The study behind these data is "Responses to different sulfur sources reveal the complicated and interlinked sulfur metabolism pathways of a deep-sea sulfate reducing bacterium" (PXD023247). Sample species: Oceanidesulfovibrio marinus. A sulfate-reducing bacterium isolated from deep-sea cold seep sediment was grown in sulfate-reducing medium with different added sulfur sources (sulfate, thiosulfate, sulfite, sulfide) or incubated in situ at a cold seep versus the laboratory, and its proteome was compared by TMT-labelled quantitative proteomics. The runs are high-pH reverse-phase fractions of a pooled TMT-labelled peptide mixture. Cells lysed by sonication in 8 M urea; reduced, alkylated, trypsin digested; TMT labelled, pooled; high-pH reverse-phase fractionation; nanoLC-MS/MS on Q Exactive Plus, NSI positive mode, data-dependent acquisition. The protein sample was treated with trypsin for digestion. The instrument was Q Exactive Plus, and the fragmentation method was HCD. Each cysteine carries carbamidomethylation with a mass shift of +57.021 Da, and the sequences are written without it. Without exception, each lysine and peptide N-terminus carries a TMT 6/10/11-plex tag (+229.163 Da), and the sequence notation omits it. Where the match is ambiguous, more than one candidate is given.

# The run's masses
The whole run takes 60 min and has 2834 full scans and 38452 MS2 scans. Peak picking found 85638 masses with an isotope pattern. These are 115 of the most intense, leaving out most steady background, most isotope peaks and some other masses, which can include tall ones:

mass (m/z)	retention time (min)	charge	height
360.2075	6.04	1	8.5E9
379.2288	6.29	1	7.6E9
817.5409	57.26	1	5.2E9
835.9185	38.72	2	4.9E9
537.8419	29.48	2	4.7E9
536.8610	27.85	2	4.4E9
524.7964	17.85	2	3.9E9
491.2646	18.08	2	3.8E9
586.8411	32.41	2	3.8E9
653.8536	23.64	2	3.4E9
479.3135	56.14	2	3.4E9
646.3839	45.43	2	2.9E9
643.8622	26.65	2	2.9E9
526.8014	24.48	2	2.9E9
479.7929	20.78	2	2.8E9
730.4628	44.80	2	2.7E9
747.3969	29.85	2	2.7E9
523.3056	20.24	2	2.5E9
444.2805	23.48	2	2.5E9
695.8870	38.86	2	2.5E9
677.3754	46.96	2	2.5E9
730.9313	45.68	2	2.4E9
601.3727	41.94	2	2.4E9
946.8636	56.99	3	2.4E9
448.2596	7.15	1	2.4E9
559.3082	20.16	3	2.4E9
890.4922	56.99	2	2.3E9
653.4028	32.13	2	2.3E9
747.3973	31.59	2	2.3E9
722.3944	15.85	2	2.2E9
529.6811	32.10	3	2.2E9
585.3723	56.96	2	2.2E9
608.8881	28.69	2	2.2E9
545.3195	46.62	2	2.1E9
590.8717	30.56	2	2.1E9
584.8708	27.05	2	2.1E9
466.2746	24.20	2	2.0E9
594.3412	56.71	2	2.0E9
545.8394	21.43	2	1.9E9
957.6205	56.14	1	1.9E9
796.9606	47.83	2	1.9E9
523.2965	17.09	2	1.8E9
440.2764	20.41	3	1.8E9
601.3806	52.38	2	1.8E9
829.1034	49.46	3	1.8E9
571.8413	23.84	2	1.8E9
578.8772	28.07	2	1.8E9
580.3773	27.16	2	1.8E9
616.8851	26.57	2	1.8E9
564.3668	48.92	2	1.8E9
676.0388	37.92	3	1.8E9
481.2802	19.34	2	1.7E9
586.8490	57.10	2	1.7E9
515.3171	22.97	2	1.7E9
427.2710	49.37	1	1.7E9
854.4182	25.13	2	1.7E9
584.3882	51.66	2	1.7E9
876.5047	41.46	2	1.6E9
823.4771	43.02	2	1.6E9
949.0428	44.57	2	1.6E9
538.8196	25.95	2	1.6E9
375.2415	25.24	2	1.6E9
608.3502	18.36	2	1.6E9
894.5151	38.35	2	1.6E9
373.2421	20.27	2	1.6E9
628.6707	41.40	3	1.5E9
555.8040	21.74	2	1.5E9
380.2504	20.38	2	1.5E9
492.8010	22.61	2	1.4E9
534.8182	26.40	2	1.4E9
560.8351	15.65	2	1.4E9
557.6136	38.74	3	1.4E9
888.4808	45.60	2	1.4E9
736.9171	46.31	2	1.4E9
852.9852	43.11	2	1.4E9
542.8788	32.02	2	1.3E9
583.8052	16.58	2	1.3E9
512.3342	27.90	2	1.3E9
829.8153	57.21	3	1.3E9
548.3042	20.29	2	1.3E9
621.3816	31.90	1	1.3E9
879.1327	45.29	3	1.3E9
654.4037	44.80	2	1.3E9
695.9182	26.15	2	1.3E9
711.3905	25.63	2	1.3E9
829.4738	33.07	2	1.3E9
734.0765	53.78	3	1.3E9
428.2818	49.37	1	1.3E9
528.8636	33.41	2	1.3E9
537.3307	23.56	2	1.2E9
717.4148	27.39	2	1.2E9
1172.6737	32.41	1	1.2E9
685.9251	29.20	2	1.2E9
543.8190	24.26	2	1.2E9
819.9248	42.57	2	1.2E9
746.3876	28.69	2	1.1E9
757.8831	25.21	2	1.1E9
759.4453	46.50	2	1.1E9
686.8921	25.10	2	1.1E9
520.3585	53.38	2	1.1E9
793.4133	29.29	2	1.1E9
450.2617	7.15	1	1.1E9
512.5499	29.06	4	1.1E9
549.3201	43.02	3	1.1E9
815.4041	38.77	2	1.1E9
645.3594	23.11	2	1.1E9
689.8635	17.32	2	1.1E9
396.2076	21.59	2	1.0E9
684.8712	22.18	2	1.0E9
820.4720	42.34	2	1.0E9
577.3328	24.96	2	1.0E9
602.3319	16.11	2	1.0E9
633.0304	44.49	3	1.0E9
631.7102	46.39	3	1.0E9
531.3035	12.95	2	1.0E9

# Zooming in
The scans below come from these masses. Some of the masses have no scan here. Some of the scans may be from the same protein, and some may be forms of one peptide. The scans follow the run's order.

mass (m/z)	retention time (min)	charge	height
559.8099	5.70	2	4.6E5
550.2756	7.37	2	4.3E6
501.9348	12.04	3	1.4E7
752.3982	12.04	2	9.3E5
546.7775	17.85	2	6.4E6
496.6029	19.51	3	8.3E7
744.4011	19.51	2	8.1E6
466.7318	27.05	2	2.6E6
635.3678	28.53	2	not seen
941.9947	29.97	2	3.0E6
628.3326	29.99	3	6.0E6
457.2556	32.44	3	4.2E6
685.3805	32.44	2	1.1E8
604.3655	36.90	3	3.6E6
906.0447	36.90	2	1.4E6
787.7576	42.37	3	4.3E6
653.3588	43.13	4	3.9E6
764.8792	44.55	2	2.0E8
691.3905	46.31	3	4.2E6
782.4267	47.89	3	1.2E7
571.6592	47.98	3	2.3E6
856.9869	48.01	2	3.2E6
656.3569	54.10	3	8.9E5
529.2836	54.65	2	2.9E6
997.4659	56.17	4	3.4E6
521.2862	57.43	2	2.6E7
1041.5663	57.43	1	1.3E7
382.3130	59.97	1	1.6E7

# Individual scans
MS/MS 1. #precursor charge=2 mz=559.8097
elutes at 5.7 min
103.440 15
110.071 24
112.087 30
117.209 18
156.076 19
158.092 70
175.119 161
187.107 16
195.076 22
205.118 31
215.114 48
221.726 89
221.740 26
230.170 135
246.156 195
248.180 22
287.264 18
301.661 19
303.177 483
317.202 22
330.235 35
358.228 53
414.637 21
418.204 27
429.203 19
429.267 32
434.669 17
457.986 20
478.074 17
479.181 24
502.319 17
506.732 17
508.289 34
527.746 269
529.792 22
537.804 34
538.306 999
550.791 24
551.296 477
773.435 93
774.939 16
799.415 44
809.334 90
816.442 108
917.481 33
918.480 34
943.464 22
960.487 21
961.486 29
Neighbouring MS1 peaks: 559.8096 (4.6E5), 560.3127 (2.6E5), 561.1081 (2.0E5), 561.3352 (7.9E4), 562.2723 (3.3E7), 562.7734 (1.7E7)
Interpreted peaks: no ion series assigned
Best match: no peptide assigned

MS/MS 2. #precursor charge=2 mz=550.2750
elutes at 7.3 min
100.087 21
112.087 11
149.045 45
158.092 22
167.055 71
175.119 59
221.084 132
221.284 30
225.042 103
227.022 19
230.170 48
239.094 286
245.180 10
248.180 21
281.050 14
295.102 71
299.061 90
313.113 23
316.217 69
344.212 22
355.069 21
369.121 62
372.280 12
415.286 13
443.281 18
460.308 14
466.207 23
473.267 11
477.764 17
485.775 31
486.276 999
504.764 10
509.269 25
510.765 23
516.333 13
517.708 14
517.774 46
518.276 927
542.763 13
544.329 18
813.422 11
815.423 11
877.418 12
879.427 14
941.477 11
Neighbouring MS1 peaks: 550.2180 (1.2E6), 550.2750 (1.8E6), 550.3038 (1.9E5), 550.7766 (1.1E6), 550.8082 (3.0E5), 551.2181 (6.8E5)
Interpreted peaks: y1 +R = 175.119 | b1 +N = 344.212 | b2 +V = 443.281 | b3 +T = 544.329 | y1-NH3 = 158.092 | a1 = 316.217 | a2 = 415.286 | a3 = 516.333 | parent-CH4SO(2+) = 518.276 | imm(R-NH3) = 112.087 | cleaved tag = 230.170
Best match: NVTM[Oxidation]SM[Oxidation]R
Confidence: probable
Protein: Aspartyl/glutamyl-tRNA(Asn/Gln) amidotransferase subunit B (gatB, A0A6P1ZJX9)

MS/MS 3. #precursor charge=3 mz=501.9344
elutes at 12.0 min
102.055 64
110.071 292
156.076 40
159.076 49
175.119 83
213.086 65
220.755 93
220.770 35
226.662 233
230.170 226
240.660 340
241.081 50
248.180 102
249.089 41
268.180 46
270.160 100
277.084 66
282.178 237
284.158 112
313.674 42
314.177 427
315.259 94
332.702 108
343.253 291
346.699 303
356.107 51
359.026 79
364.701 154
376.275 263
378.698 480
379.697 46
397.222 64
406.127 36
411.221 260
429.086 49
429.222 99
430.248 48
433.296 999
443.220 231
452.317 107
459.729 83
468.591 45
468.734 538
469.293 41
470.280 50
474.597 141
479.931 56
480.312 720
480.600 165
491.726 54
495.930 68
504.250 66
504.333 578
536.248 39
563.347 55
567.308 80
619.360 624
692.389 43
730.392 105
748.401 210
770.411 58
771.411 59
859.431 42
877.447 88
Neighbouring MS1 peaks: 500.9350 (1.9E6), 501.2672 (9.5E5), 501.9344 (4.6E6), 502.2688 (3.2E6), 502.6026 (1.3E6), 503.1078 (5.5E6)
Interpreted peaks: y1 +K = 376.275 | y2 +G = 433.296 | y3 +A = 504.333 | y4 +D = 619.360 | y5 +E = 748.401 | y6 +E = 877.447 | b1 +I = 343.253 | b2 +H = 480.312 | b2(2+) = 240.660 | b3(2+) +M[Oxidation] = 314.177 | b4(2+) +E = 378.698 | b5(2+) +E = 443.220 | b7(2+) +DA = 536.248 | y5-H2O = 730.392 | y6-H2O = 859.431 | b3-CH4SO = 563.347 | b4-CH4SO = 692.389 | b6-H2O(2+) = 491.726 | a1 = 315.259 | a2 = 452.317 | parent-CH4SO(3+) = 480.600 | parent-H2O(3+) = 495.930 | int. M[Oxidation]E-CO = 249.089 | int. M[Oxidation]E = 277.084 | int. M[Oxidation]EE = 406.127 | imm(E) = 102.055 | imm(H) = 110.071 | cleaved tag = 230.170
Best match: IHM[Oxidation]EEDAGK
Confidence: confident
Protein: Aspartyl/glutamyl-tRNA(Asn/Gln) amidotransferase subunit B (gatB, A0A6P1ZJX9)

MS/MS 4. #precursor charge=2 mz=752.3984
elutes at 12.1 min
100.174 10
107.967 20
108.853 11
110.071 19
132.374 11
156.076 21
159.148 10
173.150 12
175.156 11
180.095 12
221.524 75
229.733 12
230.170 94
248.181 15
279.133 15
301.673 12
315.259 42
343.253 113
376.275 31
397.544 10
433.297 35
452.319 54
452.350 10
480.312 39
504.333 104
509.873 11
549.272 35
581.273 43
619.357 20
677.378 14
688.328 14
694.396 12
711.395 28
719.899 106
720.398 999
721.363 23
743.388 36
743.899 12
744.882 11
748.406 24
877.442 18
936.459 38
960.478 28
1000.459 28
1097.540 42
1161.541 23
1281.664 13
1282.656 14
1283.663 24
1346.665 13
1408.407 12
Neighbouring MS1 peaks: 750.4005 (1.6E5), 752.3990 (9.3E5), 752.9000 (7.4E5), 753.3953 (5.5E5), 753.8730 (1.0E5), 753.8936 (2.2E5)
The same neutral mass as scan 3, in a different charge state and at about the same time. Shared peaks include scan 3's b1, b2, y1, y2, y3, y4, y5 and y6.
Interpreted peaks: y1 +K = 376.275 | y2 +G = 433.297 | y3 +A = 504.333 | y4 +D = 619.357 | y5 +E = 748.406 | y6 +E = 877.442 | y8 +HM[Oxidation] = 1161.541 | y8(2+) = 581.273 | b1 +I = 343.253 | b2 +H = 480.312 | b6 = 1000.459 | y4-NH3(2+) = 301.673 | y7-CH4SO = 960.478 | y8-CH4SO = 1097.540 | y8-CH4SO(2+) = 549.272 | b6-CH4SO = 936.459 | a1 = 315.259 | a2 = 452.319 | parent-CH4SO(2+) = 720.398 | parent-H2O(2+) = 743.388 | imm(H) = 110.071 | cleaved tag = 230.170
Best match: IHM[Oxidation]EEDAGK
Confidence: confident
Protein: Aspartyl/glutamyl-tRNA(Asn/Gln) amidotransferase subunit B (gatB, A0A6P1ZJX9)

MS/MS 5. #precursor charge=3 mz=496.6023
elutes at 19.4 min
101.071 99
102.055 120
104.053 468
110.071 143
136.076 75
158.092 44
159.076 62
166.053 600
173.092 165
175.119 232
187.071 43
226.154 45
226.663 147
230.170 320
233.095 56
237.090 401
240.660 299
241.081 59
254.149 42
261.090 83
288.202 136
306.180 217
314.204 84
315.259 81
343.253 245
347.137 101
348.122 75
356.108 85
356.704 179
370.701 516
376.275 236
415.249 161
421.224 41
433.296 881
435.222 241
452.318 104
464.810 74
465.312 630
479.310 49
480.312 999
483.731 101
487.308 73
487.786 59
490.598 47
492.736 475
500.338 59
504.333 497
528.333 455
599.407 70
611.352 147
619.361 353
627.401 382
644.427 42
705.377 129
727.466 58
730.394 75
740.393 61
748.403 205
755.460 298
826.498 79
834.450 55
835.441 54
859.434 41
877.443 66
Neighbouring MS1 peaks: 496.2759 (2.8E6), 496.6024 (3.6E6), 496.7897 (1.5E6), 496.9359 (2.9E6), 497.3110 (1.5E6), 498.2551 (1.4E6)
Relative to scan 3, this peptide measures about 16.00 Da lighter. Shared peaks include that scan's b2, b2(2+), y1, y2, y3, y4, y5 and y6. Moved by the same mass, divided by the ion's charge: scan 3's b3(2+) to 306.180, b4(2+) to 370.701, b5(2+) to 435.222.
Interpreted peaks: y1 +K = 376.275 | y2 +G = 433.296 | y3 +A = 504.333 | y4 +D = 619.361 | y5 +E = 748.403 | y6 +E = 877.443 | b1 +I = 343.253 | b2 +H = 480.312 | b2(2+) = 240.660 | b3 +M = 611.352 | b3(2+) = 306.180 | b4 +E = 740.393 | b4(2+) = 370.701 | b5(2+) +E = 435.222 | b6(2+) +D = 492.736 | y3-NH3 = 487.308 | y5-H2O = 730.394 | y6-H2O = 859.434 | b6-H2O(2+) = 483.731 | a1 = 315.259 | a2 = 452.318 | parent-H2O(3+) = 490.598 | int. DA-CO = 159.076 | int. DA = 187.071 | int. ME-CO = 233.095 | int. ME = 261.090 | imm(E) = 102.055 | imm(M) = 104.053 | imm(H) = 110.071 | cleaved tag = 230.170
Best match: IHMEEDAGK
Confidence: confident
Protein: Aspartyl/glutamyl-tRNA(Asn/Gln) amidotransferase subunit B (gatB, A0A6P1ZJX9)

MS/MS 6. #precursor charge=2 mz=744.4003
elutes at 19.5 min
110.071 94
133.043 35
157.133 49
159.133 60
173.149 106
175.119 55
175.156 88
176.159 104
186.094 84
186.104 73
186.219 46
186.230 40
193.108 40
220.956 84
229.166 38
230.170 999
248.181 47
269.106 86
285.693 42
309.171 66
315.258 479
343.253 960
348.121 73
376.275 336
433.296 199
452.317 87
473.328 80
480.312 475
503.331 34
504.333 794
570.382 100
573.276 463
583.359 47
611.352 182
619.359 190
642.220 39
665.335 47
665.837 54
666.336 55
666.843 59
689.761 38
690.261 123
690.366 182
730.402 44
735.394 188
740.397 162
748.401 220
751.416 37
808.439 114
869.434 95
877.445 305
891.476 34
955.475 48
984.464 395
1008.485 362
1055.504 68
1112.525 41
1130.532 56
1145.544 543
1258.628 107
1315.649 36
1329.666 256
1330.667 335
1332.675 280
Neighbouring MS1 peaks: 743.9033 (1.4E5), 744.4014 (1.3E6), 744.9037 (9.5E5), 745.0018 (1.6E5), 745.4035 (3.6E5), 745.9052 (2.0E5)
The same neutral mass as scan 5, in a different charge state and at about the same time. The peaks in common include scan 5's b3, b4, y1, y2, y3, y4, y5 and y6.
Interpreted peaks: y1 +K = 376.275 | y2 +G = 433.296 | y3 +A = 504.333 | y4 +D = 619.359 | y5 +E = 748.401 | y6 +E = 877.445 | y7 +M = 1008.485 | y8 +H = 1145.544 | y8(2+) = 573.276 | b1 +I = 343.253 | b2 +H = 480.312 | b3 +M = 611.352 | b4 +E = 740.397 | b5 +E = 869.434 | b6 +D = 984.464 | b7 +A = 1055.504 | b8 +G = 1112.525 | a1 = 315.258 | a2 = 452.317 | a3 = 583.359 | parent-H2O(2+) = 735.394 | int. HM = 269.106 | imm(H) = 110.071 | cleaved tag = 230.170
Best match: IHMEEDAGK
Confidence: confident
Protein: Aspartyl/glutamyl-tRNA(Asn/Gln) amidotransferase subunit B (gatB, A0A6P1ZJX9)

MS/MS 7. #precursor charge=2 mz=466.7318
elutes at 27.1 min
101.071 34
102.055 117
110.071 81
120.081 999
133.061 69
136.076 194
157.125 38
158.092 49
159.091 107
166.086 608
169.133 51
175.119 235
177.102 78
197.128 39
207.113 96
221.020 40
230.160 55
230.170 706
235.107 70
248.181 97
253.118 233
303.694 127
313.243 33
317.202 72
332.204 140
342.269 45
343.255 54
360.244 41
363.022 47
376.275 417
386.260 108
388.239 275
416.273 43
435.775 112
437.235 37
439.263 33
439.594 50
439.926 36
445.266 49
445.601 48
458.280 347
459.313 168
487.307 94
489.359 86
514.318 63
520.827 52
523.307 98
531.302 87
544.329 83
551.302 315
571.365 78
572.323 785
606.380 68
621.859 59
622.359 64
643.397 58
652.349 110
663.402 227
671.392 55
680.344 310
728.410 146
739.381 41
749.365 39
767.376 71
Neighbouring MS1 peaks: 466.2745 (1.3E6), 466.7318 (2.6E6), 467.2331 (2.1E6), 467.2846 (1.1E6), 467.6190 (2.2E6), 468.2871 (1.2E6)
Interpreted peaks: no ion series assigned
Best match: unassigned

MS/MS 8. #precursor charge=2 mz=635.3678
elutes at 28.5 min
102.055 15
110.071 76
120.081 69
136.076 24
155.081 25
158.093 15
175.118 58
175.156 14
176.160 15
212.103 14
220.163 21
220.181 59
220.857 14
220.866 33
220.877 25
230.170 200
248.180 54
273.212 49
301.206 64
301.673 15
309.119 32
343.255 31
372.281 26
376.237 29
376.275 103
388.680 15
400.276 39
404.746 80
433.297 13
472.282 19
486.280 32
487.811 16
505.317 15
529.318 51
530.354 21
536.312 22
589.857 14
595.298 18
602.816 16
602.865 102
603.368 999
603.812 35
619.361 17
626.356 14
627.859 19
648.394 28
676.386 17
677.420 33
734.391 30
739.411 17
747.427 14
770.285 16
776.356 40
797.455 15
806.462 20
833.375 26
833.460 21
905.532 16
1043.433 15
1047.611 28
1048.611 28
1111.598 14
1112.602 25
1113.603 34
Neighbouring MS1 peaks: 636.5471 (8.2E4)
Interpreted peaks: y1 +K = 376.275 | b1 +A = 301.206 | b2 +V = 400.276 | b3 +E = 529.318 | b4 +F = 676.386 | b5 +A = 747.427 | y4-CH4SO = 677.420 | y5-CH4SO = 806.462 | y6-CH4SO = 905.532 | a1 = 273.212 | a2 = 372.281 | a4 = 648.394 | parent-CH4SO(2+) = 603.368 | parent-H2O(2+) = 626.356 | imm(E) = 102.055 | imm(F) = 120.081 | cleaved tag = 230.170
Best match: AVEFAM[Oxidation]K
Confidence: probable
Protein: Aspartyl/glutamyl-tRNA(Asn/Gln) amidotransferase subunit B (gatB, A0A6P1ZJX9)

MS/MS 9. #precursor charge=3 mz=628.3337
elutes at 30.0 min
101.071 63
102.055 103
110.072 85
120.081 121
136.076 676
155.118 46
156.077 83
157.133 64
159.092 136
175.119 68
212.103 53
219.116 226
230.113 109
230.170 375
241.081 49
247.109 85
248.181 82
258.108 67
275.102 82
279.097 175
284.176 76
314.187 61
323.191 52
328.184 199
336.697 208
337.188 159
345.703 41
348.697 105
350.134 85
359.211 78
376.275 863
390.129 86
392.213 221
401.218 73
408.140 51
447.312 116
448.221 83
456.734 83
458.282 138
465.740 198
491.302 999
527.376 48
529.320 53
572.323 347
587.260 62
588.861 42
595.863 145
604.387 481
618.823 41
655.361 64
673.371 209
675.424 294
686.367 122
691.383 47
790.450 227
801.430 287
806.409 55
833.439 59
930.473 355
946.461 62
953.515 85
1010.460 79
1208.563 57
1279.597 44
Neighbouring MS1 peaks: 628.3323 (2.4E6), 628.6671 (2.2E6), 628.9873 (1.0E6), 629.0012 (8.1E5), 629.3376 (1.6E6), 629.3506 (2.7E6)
Interpreted peaks: y1 +K = 376.275 | y2 +D = 491.302 | y3 +L = 604.387 | y4 +A = 675.424 | y5 +D = 790.450 | y6 +Y = 953.515 | b1 +E = 359.211 | b2 +V = 458.282 | b3 +N = 572.323 | b4 +T = 673.371 | b5 +Q = 801.430 | b6 +E = 930.473 | b8 +YD = 1208.563 | b9 +A = 1279.597 | b4-H2O = 655.361 | int. TQ-H2O = 212.103 | int. TQ = 230.113 | int. QE = 258.108 | int. YD = 279.097 | int. YDA = 350.134 | int. EYD-H2O = 390.129 | int. EYD = 408.140 | imm(Q) = 101.071 | imm(E) = 102.055 | imm(Y) = 136.076 | cleaved tag = 230.170
Best match: EVNTQEYDALDK
Confidence: confident
Protein: Thioredoxin (DQK91_05305, A0A6P1ZKG0)
Likely interfering peptide: NNVEFM[Oxidation]VDDEAK, 3+, precursor 628.99. Ions: y2 = 447.312 | b4 = 686.367 | y4 = 691.383 | y5 = 806.409 | b5 = 833.439

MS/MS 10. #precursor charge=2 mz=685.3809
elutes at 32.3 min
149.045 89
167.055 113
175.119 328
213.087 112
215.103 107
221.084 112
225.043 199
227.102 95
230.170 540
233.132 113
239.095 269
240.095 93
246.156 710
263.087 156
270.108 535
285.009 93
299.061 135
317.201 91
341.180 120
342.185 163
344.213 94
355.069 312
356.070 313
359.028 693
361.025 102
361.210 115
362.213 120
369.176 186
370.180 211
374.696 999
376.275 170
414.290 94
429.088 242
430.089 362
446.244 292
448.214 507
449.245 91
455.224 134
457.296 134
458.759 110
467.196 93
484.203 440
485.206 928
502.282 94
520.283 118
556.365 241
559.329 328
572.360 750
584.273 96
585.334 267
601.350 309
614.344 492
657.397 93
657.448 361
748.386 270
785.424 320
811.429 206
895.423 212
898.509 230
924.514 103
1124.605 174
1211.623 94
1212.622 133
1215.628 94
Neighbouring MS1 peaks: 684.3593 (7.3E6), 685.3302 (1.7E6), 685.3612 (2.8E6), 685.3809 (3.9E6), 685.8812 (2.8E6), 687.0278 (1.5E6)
Interpreted peaks: y1 +R = 175.119 | y2 +A = 246.156 | y5 +LPE = 585.334 | y7 +PE = 811.429 | y8 +L = 924.514 | b1 +S = 317.201 | b2 +E = 446.244 | b3 +L = 559.329 | b5 +PE = 785.424 | b6 +L = 898.509 | b8 +PE = 1124.605 | y4-NH3 = 455.224 | cleaved tag = 230.170
Best match: SELPELPEAR
Confidence: confident
Protein: Aspartyl/glutamyl-tRNA(Asn/Gln) amidotransferase subunit B (gatB, A0A6P1ZJX9)
Likely interfering peptide: ASNVM[Oxidation]M[Oxidation]IVDE, 2+, precursor 685.33. Ions: y2 = 263.087 | b3 = 502.282 | b4 = 601.350 | b5 = 748.386 | b6 = 895.423

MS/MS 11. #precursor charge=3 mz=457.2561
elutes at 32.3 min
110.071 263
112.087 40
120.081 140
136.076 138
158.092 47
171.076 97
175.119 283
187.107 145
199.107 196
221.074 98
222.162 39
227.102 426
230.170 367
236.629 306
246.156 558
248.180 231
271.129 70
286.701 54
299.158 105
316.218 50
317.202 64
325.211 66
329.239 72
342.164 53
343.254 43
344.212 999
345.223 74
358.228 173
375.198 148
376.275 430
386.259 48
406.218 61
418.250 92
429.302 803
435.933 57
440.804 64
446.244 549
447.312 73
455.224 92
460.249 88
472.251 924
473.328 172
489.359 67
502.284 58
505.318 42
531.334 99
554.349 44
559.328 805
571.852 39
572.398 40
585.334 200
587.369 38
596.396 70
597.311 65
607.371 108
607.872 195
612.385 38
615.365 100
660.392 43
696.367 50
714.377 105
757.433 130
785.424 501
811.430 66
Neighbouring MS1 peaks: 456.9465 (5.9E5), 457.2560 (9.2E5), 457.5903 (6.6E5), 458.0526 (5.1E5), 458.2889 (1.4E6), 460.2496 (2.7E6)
Same neutral mass as scan 10, at another charge and at about the same time. Shared peaks include scan 10's b1, b2, b3, b5, y1, y2, y5 and y7.
Interpreted peaks: y1 +R = 175.119 | y2 +A = 246.156 | y3 +E = 375.198 | y4 +P = 472.251 | y4(2+) = 236.629 | y5 +L = 585.334 | y6 +E = 714.377 | y7 +P = 811.430 | y7(2+) = 406.218 | b1 +S = 317.202 | b2 +E = 446.244 | b3 +L = 559.328 | b5 +PE = 785.424 | y1-NH3 = 158.092 | y4-NH3 = 455.224 | y6-H2O = 696.367 | a2 = 418.250 | a3 = 531.334 | a5 = 757.433 | int. PE-CO = 199.107 | int. PE = 227.102 | imm(R-NH3) = 112.087 | cleaved tag = 230.170
Best match: SELPELPEAR
Confidence: confident
Protein: Aspartyl/glutamyl-tRNA(Asn/Gln) amidotransferase subunit B (gatB, A0A6P1ZJX9)

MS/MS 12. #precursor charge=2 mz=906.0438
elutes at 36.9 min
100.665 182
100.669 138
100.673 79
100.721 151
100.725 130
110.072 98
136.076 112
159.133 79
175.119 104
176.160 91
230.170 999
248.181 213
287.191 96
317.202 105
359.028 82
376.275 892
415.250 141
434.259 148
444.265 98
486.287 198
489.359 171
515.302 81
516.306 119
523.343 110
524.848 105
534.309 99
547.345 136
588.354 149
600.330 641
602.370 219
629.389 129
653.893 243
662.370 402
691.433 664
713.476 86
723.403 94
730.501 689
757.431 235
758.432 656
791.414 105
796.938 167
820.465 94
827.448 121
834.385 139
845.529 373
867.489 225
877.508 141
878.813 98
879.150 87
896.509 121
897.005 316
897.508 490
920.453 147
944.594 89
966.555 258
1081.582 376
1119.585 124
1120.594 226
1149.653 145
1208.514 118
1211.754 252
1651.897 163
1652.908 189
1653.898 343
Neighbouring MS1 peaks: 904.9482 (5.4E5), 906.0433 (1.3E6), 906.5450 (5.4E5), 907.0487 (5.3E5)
Interpreted peaks: y1 +K = 376.275 | y2 +L = 489.359 | y4 +QI = 730.501 | y5 +N[Deamidated] = 845.529 | y6 +V = 944.594 | y9 +PGL = 1211.754 | b1 +G = 287.191 | b2 +Q = 415.250 | b3 +A = 486.287 | b4 +N = 600.330 | b7 +PGL = 867.489 | b8 +V = 966.555 | b9 +N[Deamidated] = 1081.582 | y4-NH3 = 713.476 | cleaved tag = 230.170
Best match: GQANPGLVN[Deamidated]QILK
Confidence: confident
Protein: Aspartyl/glutamyl-tRNA(Asn/Gln) amidotransferase subunit B (gatB, A0A6P1ZJX9)

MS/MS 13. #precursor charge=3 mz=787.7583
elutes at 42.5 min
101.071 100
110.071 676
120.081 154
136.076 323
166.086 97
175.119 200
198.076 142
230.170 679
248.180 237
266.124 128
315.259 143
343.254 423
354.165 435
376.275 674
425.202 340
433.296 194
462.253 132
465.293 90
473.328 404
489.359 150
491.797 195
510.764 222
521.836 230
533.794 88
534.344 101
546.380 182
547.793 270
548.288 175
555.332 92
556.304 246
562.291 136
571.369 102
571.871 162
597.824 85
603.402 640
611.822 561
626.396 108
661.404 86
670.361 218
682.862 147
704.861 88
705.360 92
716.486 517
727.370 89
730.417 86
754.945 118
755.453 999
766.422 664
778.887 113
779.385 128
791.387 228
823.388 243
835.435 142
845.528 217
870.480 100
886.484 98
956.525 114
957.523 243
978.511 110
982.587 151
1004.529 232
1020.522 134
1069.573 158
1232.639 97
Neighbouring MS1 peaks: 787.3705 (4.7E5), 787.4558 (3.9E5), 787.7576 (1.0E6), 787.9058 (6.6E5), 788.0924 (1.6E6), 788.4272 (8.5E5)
Interpreted peaks: y1 +K = 376.275 | y2 +L = 489.359 | y3 +G = 546.380 | y4 +G = 603.402 | y5 +I = 716.486 | y6 +E = 845.528 | y7 +H = 982.587 | y7(2+) = 491.797 | b1 +L = 343.254 | b3 +PD = 555.332 | b4 +D = 670.361 | b6 +LS = 870.480 | b8 +AQ = 1069.573 | b9 +Y = 1232.639 | b12(2+) +M[Oxidation]HE = 823.388 | y8-H2O(2+) = 556.304 | a1 = 315.259 | parent-CH4SO(3+) = 766.422 | imm(Q) = 101.071 | imm(H) = 110.071 | imm(Y) = 136.076 | cleaved tag = 230.170
Best match: LPDDLSAQYM[Oxidation]HEIGGLK
Confidence: confident
Protein: Uncharacterized protein (DQK91_19975, A0A6P1ZBJ6)

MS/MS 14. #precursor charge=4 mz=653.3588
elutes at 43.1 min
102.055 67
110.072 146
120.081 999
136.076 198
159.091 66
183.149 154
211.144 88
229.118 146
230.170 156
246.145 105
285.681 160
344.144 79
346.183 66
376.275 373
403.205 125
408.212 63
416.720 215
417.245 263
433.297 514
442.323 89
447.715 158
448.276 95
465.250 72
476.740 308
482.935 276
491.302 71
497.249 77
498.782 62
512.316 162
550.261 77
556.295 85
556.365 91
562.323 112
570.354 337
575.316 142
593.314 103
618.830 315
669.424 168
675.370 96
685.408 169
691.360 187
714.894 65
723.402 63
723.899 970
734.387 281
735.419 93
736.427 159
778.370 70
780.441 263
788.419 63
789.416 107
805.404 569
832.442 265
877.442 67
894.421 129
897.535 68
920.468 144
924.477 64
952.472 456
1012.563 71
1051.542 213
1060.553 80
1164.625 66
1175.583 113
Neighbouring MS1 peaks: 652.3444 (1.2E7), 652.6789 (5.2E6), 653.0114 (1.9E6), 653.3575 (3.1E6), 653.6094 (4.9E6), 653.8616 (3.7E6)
Interpreted peaks: y1 +K = 376.275 | y2 +G = 433.297 | y3 +H = 570.354 | y3(2+) = 285.681 | y4 +V = 669.424 | y6 +EV = 897.535 | y7 +D = 1012.563 | y8(2+) +H = 575.316 | y9(2+) +S = 618.830 | y10(2+) +L = 675.370 | y11(2+) +P = 723.899 | y11(3+) = 482.935 | y12(2+) +L = 780.441 | b2 +AF = 448.276 | b3 +N = 562.323 | b4 +E = 691.360 | b5 +N = 805.404 | b6 +F = 952.472 | b7 +V = 1051.542 | b8 +L = 1164.625 | y11-H2O(2+) = 714.894 | a6 = 924.477 | int. LP-CO = 183.149 | int. LP = 211.144 | int. EV = 229.118 | int. DEV = 344.144 | int. PLSHD = 550.261 | imm(E) = 102.055 | imm(H) = 110.072 | imm(F) = 120.081 | cleaved tag = 230.170
Best match: AFNENFVLPLSHDEVVHGK
Confidence: confident
Protein: 1,4-alpha-glucan branching enzyme GlgB (glgB, A0A6M4X8Z9)

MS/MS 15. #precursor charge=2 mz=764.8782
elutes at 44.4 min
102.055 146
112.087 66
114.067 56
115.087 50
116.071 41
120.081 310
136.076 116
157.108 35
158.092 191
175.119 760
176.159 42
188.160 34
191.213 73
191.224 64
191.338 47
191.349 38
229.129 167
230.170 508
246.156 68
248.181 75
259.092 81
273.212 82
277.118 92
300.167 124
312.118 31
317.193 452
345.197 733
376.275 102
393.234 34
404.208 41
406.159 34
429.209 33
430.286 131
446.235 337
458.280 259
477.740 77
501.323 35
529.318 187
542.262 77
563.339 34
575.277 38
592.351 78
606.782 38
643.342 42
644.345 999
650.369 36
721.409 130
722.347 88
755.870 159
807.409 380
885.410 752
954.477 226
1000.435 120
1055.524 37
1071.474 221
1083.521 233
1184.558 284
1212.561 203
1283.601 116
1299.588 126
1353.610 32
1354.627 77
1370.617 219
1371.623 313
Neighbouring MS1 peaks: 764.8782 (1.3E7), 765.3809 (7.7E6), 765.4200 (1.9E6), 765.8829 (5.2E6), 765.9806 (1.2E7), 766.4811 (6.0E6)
Interpreted peaks: y1 +R = 175.119 | y2 +A = 246.156 | y3 +A = 317.193 | y4 +E = 446.235 | y5 +E = 575.277 | y6 +F = 722.347 | y7 +Y = 885.410 | y8 +D = 1000.435 | y9 +A = 1071.474 | y10 +L = 1184.558 | b1 +D = 345.197 | b2 +L = 458.280 | b3 +A = 529.318 | b4 +D = 644.345 | b5 +Y = 807.409 | b6 +F = 954.477 | b7 +E = 1083.521 | b8 +E = 1212.561 | b9 +A = 1283.601 | b10 +A = 1354.627 | y1-H2O = 157.108 | y1-NH3 = 158.092 | y2-NH3 = 229.129 | y3-NH3 = 300.167 | y4-NH3 = 429.209 | a2 = 430.286 | a3 = 501.323 | a7 = 1055.524 | parent-H2O(2+) = 755.870 | int. EE = 259.092 | int. FE = 277.118 | int. FEE = 406.159 | imm(E) = 102.055 | imm(R-NH3) = 112.087 | imm(F) = 120.081 | imm(Y) = 136.076 | cleaved tag = 230.170
Best match: DLADYFEEAAR
Confidence: confident
Protein: Aspartyl/glutamyl-tRNA(Asn/Gln) amidotransferase subunit B (gatB, A0A6P1ZJX9)

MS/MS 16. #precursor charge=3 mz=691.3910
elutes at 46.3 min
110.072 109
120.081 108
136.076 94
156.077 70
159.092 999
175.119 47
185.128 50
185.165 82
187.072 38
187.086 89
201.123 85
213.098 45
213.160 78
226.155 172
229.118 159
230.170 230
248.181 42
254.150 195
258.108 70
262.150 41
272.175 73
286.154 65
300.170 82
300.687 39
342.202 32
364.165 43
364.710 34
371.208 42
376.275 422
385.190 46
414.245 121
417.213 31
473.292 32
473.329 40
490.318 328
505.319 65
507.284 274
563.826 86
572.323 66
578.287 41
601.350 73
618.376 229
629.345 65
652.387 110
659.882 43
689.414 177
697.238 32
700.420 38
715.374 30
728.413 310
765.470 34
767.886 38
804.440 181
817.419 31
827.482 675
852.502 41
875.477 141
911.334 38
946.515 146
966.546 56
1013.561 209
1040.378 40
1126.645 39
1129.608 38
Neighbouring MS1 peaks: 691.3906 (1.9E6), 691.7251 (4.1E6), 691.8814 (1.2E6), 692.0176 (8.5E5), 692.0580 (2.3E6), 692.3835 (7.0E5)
Interpreted peaks: y1 +K = 376.275 | y2 +N = 490.318 | y3 +Q = 618.376 | y4 +A = 689.414 | y5 +D = 804.440 | y6 +A = 875.477 | y7 +A = 946.515 | b3 +VQD = 572.323 | b4 +G = 629.345 | b5 +V = 728.413 | b6 +V = 827.482 | b7 +W = 1013.561 | b8 +L = 1126.645 | y2-NH3 = 473.292 | y3-NH3 = 601.350 | a5 = 700.420 | int. LA = 185.128 | int. AD = 187.072 | int. AAD = 258.108 | int. WL-CO = 272.175 | int. VW = 286.154 | int. WL = 300.170 | int. WLA = 371.208 | imm(W) = 159.092 | cleaved tag = 230.170
Best match: VQDGVVWLAADAQNK
Confidence: confident
Protein: Mechanosensitive ion channel (E8L03_09380, A0ABX6NEW4)

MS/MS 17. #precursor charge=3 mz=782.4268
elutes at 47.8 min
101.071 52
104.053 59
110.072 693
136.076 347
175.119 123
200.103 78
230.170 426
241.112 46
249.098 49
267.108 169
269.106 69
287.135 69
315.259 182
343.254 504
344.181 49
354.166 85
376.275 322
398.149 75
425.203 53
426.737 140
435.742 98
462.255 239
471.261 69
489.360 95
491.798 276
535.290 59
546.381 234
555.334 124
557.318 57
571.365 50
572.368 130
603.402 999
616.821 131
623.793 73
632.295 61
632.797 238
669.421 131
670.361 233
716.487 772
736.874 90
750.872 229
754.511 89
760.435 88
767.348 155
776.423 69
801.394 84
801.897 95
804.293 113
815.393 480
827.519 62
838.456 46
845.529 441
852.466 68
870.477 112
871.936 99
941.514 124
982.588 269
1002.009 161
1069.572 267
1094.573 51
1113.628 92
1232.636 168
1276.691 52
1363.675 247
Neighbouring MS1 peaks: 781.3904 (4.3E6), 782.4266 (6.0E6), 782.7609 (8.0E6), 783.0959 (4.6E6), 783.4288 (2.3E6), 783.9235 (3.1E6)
Compared with scan 13, this peptide measures about 15.99 Da lighter. Recurring here: scan 13's y1, y2, y3, y4, y5, y6, y7 and y7(2+). Moved by the same mass, divided by the ion's charge: scan 13's b12(2+) to 815.393.
Interpreted peaks: y1 +K = 376.275 | y2 +L = 489.360 | y3 +G = 546.381 | y4 +G = 603.402 | y5 +I = 716.487 | y6 +E = 845.529 | y7 +H = 982.588 | y7(2+) = 491.798 | y8 +M = 1113.628 | y8(2+) = 557.318 | y9 +Y = 1276.691 | y13(2+) = 838.456 | y16(2+) +PDD = 1002.009 | b1 +L = 343.254 | b3 +PD = 555.334 | b4 +D = 670.361 | b6 +LS = 870.477 | b7 +A = 941.514 | b8 +Q = 1069.572 | b9 +Y = 1232.636 | b10 +M = 1363.675 | b11(2+) +H = 750.872 | b12(2+) +E = 815.393 | b13(2+) +I = 871.936 | y6-H2O = 827.519 | b6-H2O = 852.466 | a1 = 315.259 | parent-H2O(3+) = 776.423 | int. AQ = 200.103 | int. MH-CO = 241.112 | int. HE-H2O = 249.098 | int. HE = 267.108 | int. MH = 269.106 | int. SAQ = 287.135 | int. MHE = 398.149 | imm(Q) = 101.071 | imm(M) = 104.053 | imm(H) = 110.072 | imm(Y) = 136.076 | cleaved tag = 230.170
Best match: LPDDLSAQYMHEIGGLK
Confidence: confident
Protein: Uncharacterized protein (DQK91_19975, A0A6P1ZBJ6)

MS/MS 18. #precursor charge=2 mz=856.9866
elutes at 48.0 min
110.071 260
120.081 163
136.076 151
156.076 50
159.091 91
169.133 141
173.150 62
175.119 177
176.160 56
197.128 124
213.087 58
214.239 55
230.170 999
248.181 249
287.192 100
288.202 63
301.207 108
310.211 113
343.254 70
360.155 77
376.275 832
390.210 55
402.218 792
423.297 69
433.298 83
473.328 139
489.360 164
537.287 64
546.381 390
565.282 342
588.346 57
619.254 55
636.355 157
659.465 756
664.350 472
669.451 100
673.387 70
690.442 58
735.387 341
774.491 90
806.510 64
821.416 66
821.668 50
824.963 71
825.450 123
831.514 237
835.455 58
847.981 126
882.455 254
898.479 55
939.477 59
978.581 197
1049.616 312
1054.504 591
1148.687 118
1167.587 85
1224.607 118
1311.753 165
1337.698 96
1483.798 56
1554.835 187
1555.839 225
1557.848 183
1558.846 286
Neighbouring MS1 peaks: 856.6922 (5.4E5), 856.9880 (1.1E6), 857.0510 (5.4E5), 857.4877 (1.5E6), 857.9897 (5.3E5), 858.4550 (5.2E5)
Interpreted peaks: y1 +K = 376.275 | y2 +L = 489.360 | y3 +G = 546.381 | y4 +I = 659.465 | y5 +D = 774.491 | y6 +G = 831.514 | y7 +F = 978.581 | y8 +A = 1049.616 | y9 +V = 1148.687 | y10 +Y = 1311.753 | b1 +G = 287.192 | b2 +N[Deamidated] = 402.218 | b3 +Y = 565.282 | b4 +V = 664.350 | b5 +A = 735.387 | b6 +F = 882.455 | b7 +G = 939.477 | b8 +D = 1054.504 | b9 +I = 1167.587 | b10 +G = 1224.607 | b11 +L = 1337.698 | a3 = 537.287 | a4 = 636.355 | parent-H2O(2+) = 847.981 | imm(F) = 120.081 | imm(Y) = 136.076 | cleaved tag = 230.170
Best match: GN[Deamidated]YVAFGDIGLK
Confidence: confident
Protein: Large ribosomal subunit protein uL16 (rplP, A0A6P1ZD95)

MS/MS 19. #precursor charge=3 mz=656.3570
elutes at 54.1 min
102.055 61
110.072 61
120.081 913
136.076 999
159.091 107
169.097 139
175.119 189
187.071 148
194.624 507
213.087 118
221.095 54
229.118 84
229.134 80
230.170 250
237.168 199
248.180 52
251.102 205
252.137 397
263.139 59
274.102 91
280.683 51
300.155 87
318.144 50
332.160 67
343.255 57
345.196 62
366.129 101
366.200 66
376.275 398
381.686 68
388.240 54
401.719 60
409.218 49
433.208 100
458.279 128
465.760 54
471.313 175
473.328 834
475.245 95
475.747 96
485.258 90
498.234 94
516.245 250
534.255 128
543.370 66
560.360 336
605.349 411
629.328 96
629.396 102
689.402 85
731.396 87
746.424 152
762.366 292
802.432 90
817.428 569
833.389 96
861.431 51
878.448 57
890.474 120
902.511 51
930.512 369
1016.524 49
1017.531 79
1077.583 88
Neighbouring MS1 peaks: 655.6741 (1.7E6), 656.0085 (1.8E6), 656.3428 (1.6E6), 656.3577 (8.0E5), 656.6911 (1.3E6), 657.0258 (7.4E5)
Interpreted peaks: y1 +K = 376.275 | y2 +P = 473.328 | y2(2+) = 237.168 | y3 +S = 560.360 | y3(2+) = 280.683 | y4 +E = 689.402 | y5 +G = 746.424 | y7 +GS = 890.474 | b1 +D = 345.196 | b2 +I = 458.279 | b3 +F = 605.349 | b5 +PD = 817.428 | b6 +L = 930.512 | b7 +F = 1077.583 | a6 = 902.511 | int. GE = 187.071 | int. PD = 213.087 | int. DL = 229.118 | int. SGE = 274.102 | int. DLFG = 433.208 | imm(E) = 102.055 | imm(F) = 120.081 | cleaved tag = 230.170
Best match: DIFPDLFGSGESPK
Confidence: confident
Protein: Aspartyl/glutamyl-tRNA(Asn/Gln) amidotransferase subunit B (gatB, A0A6P1ZJX9)

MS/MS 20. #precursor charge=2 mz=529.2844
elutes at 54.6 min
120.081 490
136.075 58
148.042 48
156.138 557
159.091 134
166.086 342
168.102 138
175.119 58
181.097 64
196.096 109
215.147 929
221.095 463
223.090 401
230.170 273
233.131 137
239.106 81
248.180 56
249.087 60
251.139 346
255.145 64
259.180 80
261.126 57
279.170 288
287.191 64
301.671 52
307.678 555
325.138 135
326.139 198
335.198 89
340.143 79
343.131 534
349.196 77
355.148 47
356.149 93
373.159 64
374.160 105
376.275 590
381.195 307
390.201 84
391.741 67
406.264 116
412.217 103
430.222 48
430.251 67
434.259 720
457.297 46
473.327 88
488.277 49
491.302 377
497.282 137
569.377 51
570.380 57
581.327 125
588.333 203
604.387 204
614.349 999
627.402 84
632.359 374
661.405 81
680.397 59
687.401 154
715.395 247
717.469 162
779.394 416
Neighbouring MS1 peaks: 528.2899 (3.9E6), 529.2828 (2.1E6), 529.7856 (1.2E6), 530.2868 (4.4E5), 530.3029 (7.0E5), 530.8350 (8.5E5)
Interpreted peaks: y1 +F = 166.086 | y2 +L = 279.170 | b1 +G = 287.191 | b2 +F = 434.259 | b4 +PT = 632.359 | b5 +M[Oxidation] = 779.394 | b4-H2O = 614.349 | b5-CH4SO = 715.395 | a2 = 406.264 | parent-CH4SO(2+) = 497.282 | imm(F) = 120.081 | cleaved tag = 230.170
Best match: GFPTM[Oxidation]LF
Confidence: confident
Protein: Thioredoxin (DQK91_05305, A0A6P1ZKG0)

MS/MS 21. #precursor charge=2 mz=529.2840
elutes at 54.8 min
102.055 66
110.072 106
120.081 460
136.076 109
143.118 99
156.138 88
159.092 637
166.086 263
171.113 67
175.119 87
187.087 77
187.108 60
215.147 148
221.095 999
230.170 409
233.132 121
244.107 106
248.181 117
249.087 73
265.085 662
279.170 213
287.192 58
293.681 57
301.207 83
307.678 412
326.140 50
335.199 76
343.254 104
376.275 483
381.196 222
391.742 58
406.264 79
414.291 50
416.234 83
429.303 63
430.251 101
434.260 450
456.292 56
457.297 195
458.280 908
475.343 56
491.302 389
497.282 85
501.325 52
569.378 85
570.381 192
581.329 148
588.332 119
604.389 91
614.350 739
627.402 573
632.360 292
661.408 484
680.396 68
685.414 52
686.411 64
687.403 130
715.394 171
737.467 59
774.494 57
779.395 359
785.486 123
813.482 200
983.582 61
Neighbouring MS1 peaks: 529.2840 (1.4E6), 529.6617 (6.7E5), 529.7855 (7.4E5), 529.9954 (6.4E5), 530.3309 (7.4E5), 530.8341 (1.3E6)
The same precursor as scan 20 and at about the same time. The peaks in common include that scan's b1, b2, b4, b5, y1 and y2.
Interpreted peaks: y1 +F = 166.086 | y2 +L = 279.170 | b1 +G = 287.192 | b2 +F = 434.260 | b4 +PT = 632.360 | b5 +M[Oxidation] = 779.395 | b4-H2O = 614.350 | b5-CH4SO = 715.394 | a2 = 406.264 | parent-CH4SO(2+) = 497.282 | imm(F) = 120.081 | cleaved tag = 230.170
Best match: GFPTM[Oxidation]LF
Confidence: confident
Protein: Thioredoxin (DQK91_05305, A0A6P1ZKG0)

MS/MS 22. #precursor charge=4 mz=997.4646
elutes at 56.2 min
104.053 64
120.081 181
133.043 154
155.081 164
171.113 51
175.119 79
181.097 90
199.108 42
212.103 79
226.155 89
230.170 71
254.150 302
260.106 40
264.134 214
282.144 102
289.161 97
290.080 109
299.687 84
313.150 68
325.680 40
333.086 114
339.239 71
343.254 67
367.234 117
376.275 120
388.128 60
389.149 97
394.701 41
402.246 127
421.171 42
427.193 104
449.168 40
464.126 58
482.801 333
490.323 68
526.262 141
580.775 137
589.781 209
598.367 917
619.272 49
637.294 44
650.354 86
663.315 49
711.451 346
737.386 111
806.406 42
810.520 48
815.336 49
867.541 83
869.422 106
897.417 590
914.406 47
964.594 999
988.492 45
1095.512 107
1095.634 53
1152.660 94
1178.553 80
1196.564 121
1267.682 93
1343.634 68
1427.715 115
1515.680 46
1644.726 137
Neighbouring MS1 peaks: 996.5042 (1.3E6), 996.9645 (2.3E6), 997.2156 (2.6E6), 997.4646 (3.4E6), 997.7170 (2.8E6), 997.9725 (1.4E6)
Interpreted peaks: y1 +R = 175.119 | y2 +N = 289.161 | y3 +L = 402.246 | y5 +PV = 598.367 | y5(2+) = 299.687 | y6 +L = 711.451 | y7 +V = 810.520 | y8 +G = 867.541 | y9 +P = 964.594 | y9(2+) = 482.801 | y10 +M = 1095.634 | y11 +G = 1152.660 | y12 +N[Deamidated] = 1267.682 | y13 +C = 1427.715 | b1 +L = 343.254 | b2 +F = 490.323 | b3 +C = 650.354 | b4 +S = 737.386 | b5 +C = 897.417 | b7 +PT = 1095.512 | b8 +T = 1196.564 | b9 +F = 1343.634 | b11 +GD = 1515.680 | b12 +E = 1644.726 | b8-H2O = 1178.553 | a5 = 869.422 | int. PG = 155.081 | int. PT-CO = 171.113 | int. PT-H2O = 181.097 | int. PT = 199.108 | int. PN = 212.103 | int. PGV = 254.150 | int. VC = 260.106 | int. CE = 290.080 | int. PNT = 313.150 | int. CN[Deamidated]G = 333.086 | int. PGVL = 367.234 | int. VCE = 389.149 | int. TFGD = 421.171 | int. PNTN = 427.193 | int. FGDE = 449.168 | int. CN[Deamidated]GM = 464.126 | int. PNTNV = 526.262 | int. PTTFGD = 619.272 | imm(M) = 104.053 | imm(F) = 120.081 | imm(C(cam)) = 133.043 | cleaved tag = 230.170
Best match: LFCSCPTTFGDEPNTNVCEVCN[Deamidated]GMPGVLPVLNR at M+2
Confidence: probable
Protein: Aspartyl/glutamyl-tRNA(Asn/Gln) amidotransferase subunit B (gatB, A0A6P1ZJX9)

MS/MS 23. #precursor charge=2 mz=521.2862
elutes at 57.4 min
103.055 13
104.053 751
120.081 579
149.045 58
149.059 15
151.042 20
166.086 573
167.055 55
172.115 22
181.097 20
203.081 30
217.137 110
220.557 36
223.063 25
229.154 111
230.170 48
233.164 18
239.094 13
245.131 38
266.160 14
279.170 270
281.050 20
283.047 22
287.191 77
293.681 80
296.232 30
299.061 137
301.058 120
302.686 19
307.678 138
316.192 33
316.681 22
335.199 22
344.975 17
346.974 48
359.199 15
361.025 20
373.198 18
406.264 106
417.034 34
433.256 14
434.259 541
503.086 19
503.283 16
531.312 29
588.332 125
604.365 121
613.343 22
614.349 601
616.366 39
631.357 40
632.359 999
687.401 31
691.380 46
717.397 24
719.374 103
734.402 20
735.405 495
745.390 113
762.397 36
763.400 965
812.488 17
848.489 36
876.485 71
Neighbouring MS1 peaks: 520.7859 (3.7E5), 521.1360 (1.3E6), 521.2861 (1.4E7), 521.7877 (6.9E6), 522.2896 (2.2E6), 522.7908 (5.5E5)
Relative to scan 21, this peptide measures about 16.00 Da lighter. Recurring here: scan 21's b1, b2, b4, y1 and y2. Moved by the same mass: scan 21's b5 to 763.400.
Interpreted peaks: y1 +F = 166.086 | y2 +L = 279.170 | b1 +G = 287.191 | b2 +F = 434.259 | b3 +P = 531.312 | b4 +T = 632.359 | b5 +M = 763.400 | b6 +L = 876.485 | b4-H2O = 614.349 | b5-H2O = 745.390 | a2 = 406.264 | a4 = 604.365 | a5 = 735.405 | a6 = 848.489 | int. ML-CO = 217.137 | int. ML = 245.131 | imm(M) = 104.053 | imm(F) = 120.081 | cleaved tag = 230.170
Best match: GFPTMLF
Confidence: confident
Protein: Thioredoxin (DQK91_05305, A0A6P1ZKG0)

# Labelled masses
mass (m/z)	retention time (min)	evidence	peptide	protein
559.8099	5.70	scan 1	unknown	-
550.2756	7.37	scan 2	NVTM[Oxidation]SM[Oxidation]R	gatB
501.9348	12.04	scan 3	IHM[Oxidation]EEDAGK	gatB
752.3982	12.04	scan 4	IHM[Oxidation]EEDAGK	gatB
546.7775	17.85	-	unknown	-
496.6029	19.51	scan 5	IHMEEDAGK	gatB
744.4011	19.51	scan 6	IHMEEDAGK	gatB
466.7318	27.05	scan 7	unknown	-
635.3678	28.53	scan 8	AVEFAM[Oxidation]K	gatB
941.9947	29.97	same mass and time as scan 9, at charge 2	EVNTQEYDALDK	Thioredoxin (A0A6P1ZKG0)
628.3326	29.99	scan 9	EVNTQEYDALDK	Thioredoxin (A0A6P1ZKG0)
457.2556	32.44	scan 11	SELPELPEAR	gatB
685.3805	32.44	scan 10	SELPELPEAR	gatB
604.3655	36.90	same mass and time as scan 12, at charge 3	GQANPGLVN[Deamidated]QILK	gatB
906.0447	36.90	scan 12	GQANPGLVN[Deamidated]QILK	gatB
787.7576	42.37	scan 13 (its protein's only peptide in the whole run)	LPDDLSAQYM[Oxidation]HEIGGLK	Uncharacterized protein (A0A6P1ZBJ6) (rests on one peptide)
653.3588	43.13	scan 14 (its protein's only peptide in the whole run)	AFNENFVLPLSHDEVVHGK	glgB (rests on one peptide)
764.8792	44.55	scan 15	DLADYFEEAAR	gatB
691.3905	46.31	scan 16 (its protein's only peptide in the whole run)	VQDGVVWLAADAQNK	Mechanosensitive ion channel (A0ABX6NEW4) (rests on one peptide)
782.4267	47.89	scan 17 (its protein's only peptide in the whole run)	LPDDLSAQYMHEIGGLK	Uncharacterized protein (A0A6P1ZBJ6) (rests on one peptide)
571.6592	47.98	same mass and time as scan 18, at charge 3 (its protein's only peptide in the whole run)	GN[Deamidated]YVAFGDIGLK	rplP (rests on one peptide)
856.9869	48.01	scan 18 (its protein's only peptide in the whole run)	GN[Deamidated]YVAFGDIGLK	rplP (rests on one peptide)
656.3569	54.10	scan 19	DIFPDLFGSGESPK	gatB
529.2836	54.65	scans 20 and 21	GFPTM[Oxidation]LF	Thioredoxin (A0A6P1ZKG0)
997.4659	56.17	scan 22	LFCSCPTTFGDEPNTNVCEVCN[Deamidated]GMPGVLPVLNR at M+2	gatB
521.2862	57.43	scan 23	GFPTMLF	Thioredoxin (A0A6P1ZKG0)
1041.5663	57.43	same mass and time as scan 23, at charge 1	GFPTMLF	Thioredoxin (A0A6P1ZKG0)
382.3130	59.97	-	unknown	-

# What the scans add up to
- Scans 2, 3, 4, 5, 6, 8, 10, 11, 12, 15, 19 and 22: 8 peptides of Aspartyl/glutamyl-tRNA(Asn/Gln) amidotransferase subunit B (gatB, A0A6P1ZJX9). These scans cover residues 22-54, 56-62, 122-130, 256-262, 293-302, 325-335, 391-404 and 460-472 of its 477 residues.
- Scans 9, 20, 21 and 23: 2 peptides of Thioredoxin (DQK91_05305, A0A6P1ZKG0). These scans cover residues 4-15 and 69-75 of its 103 residues.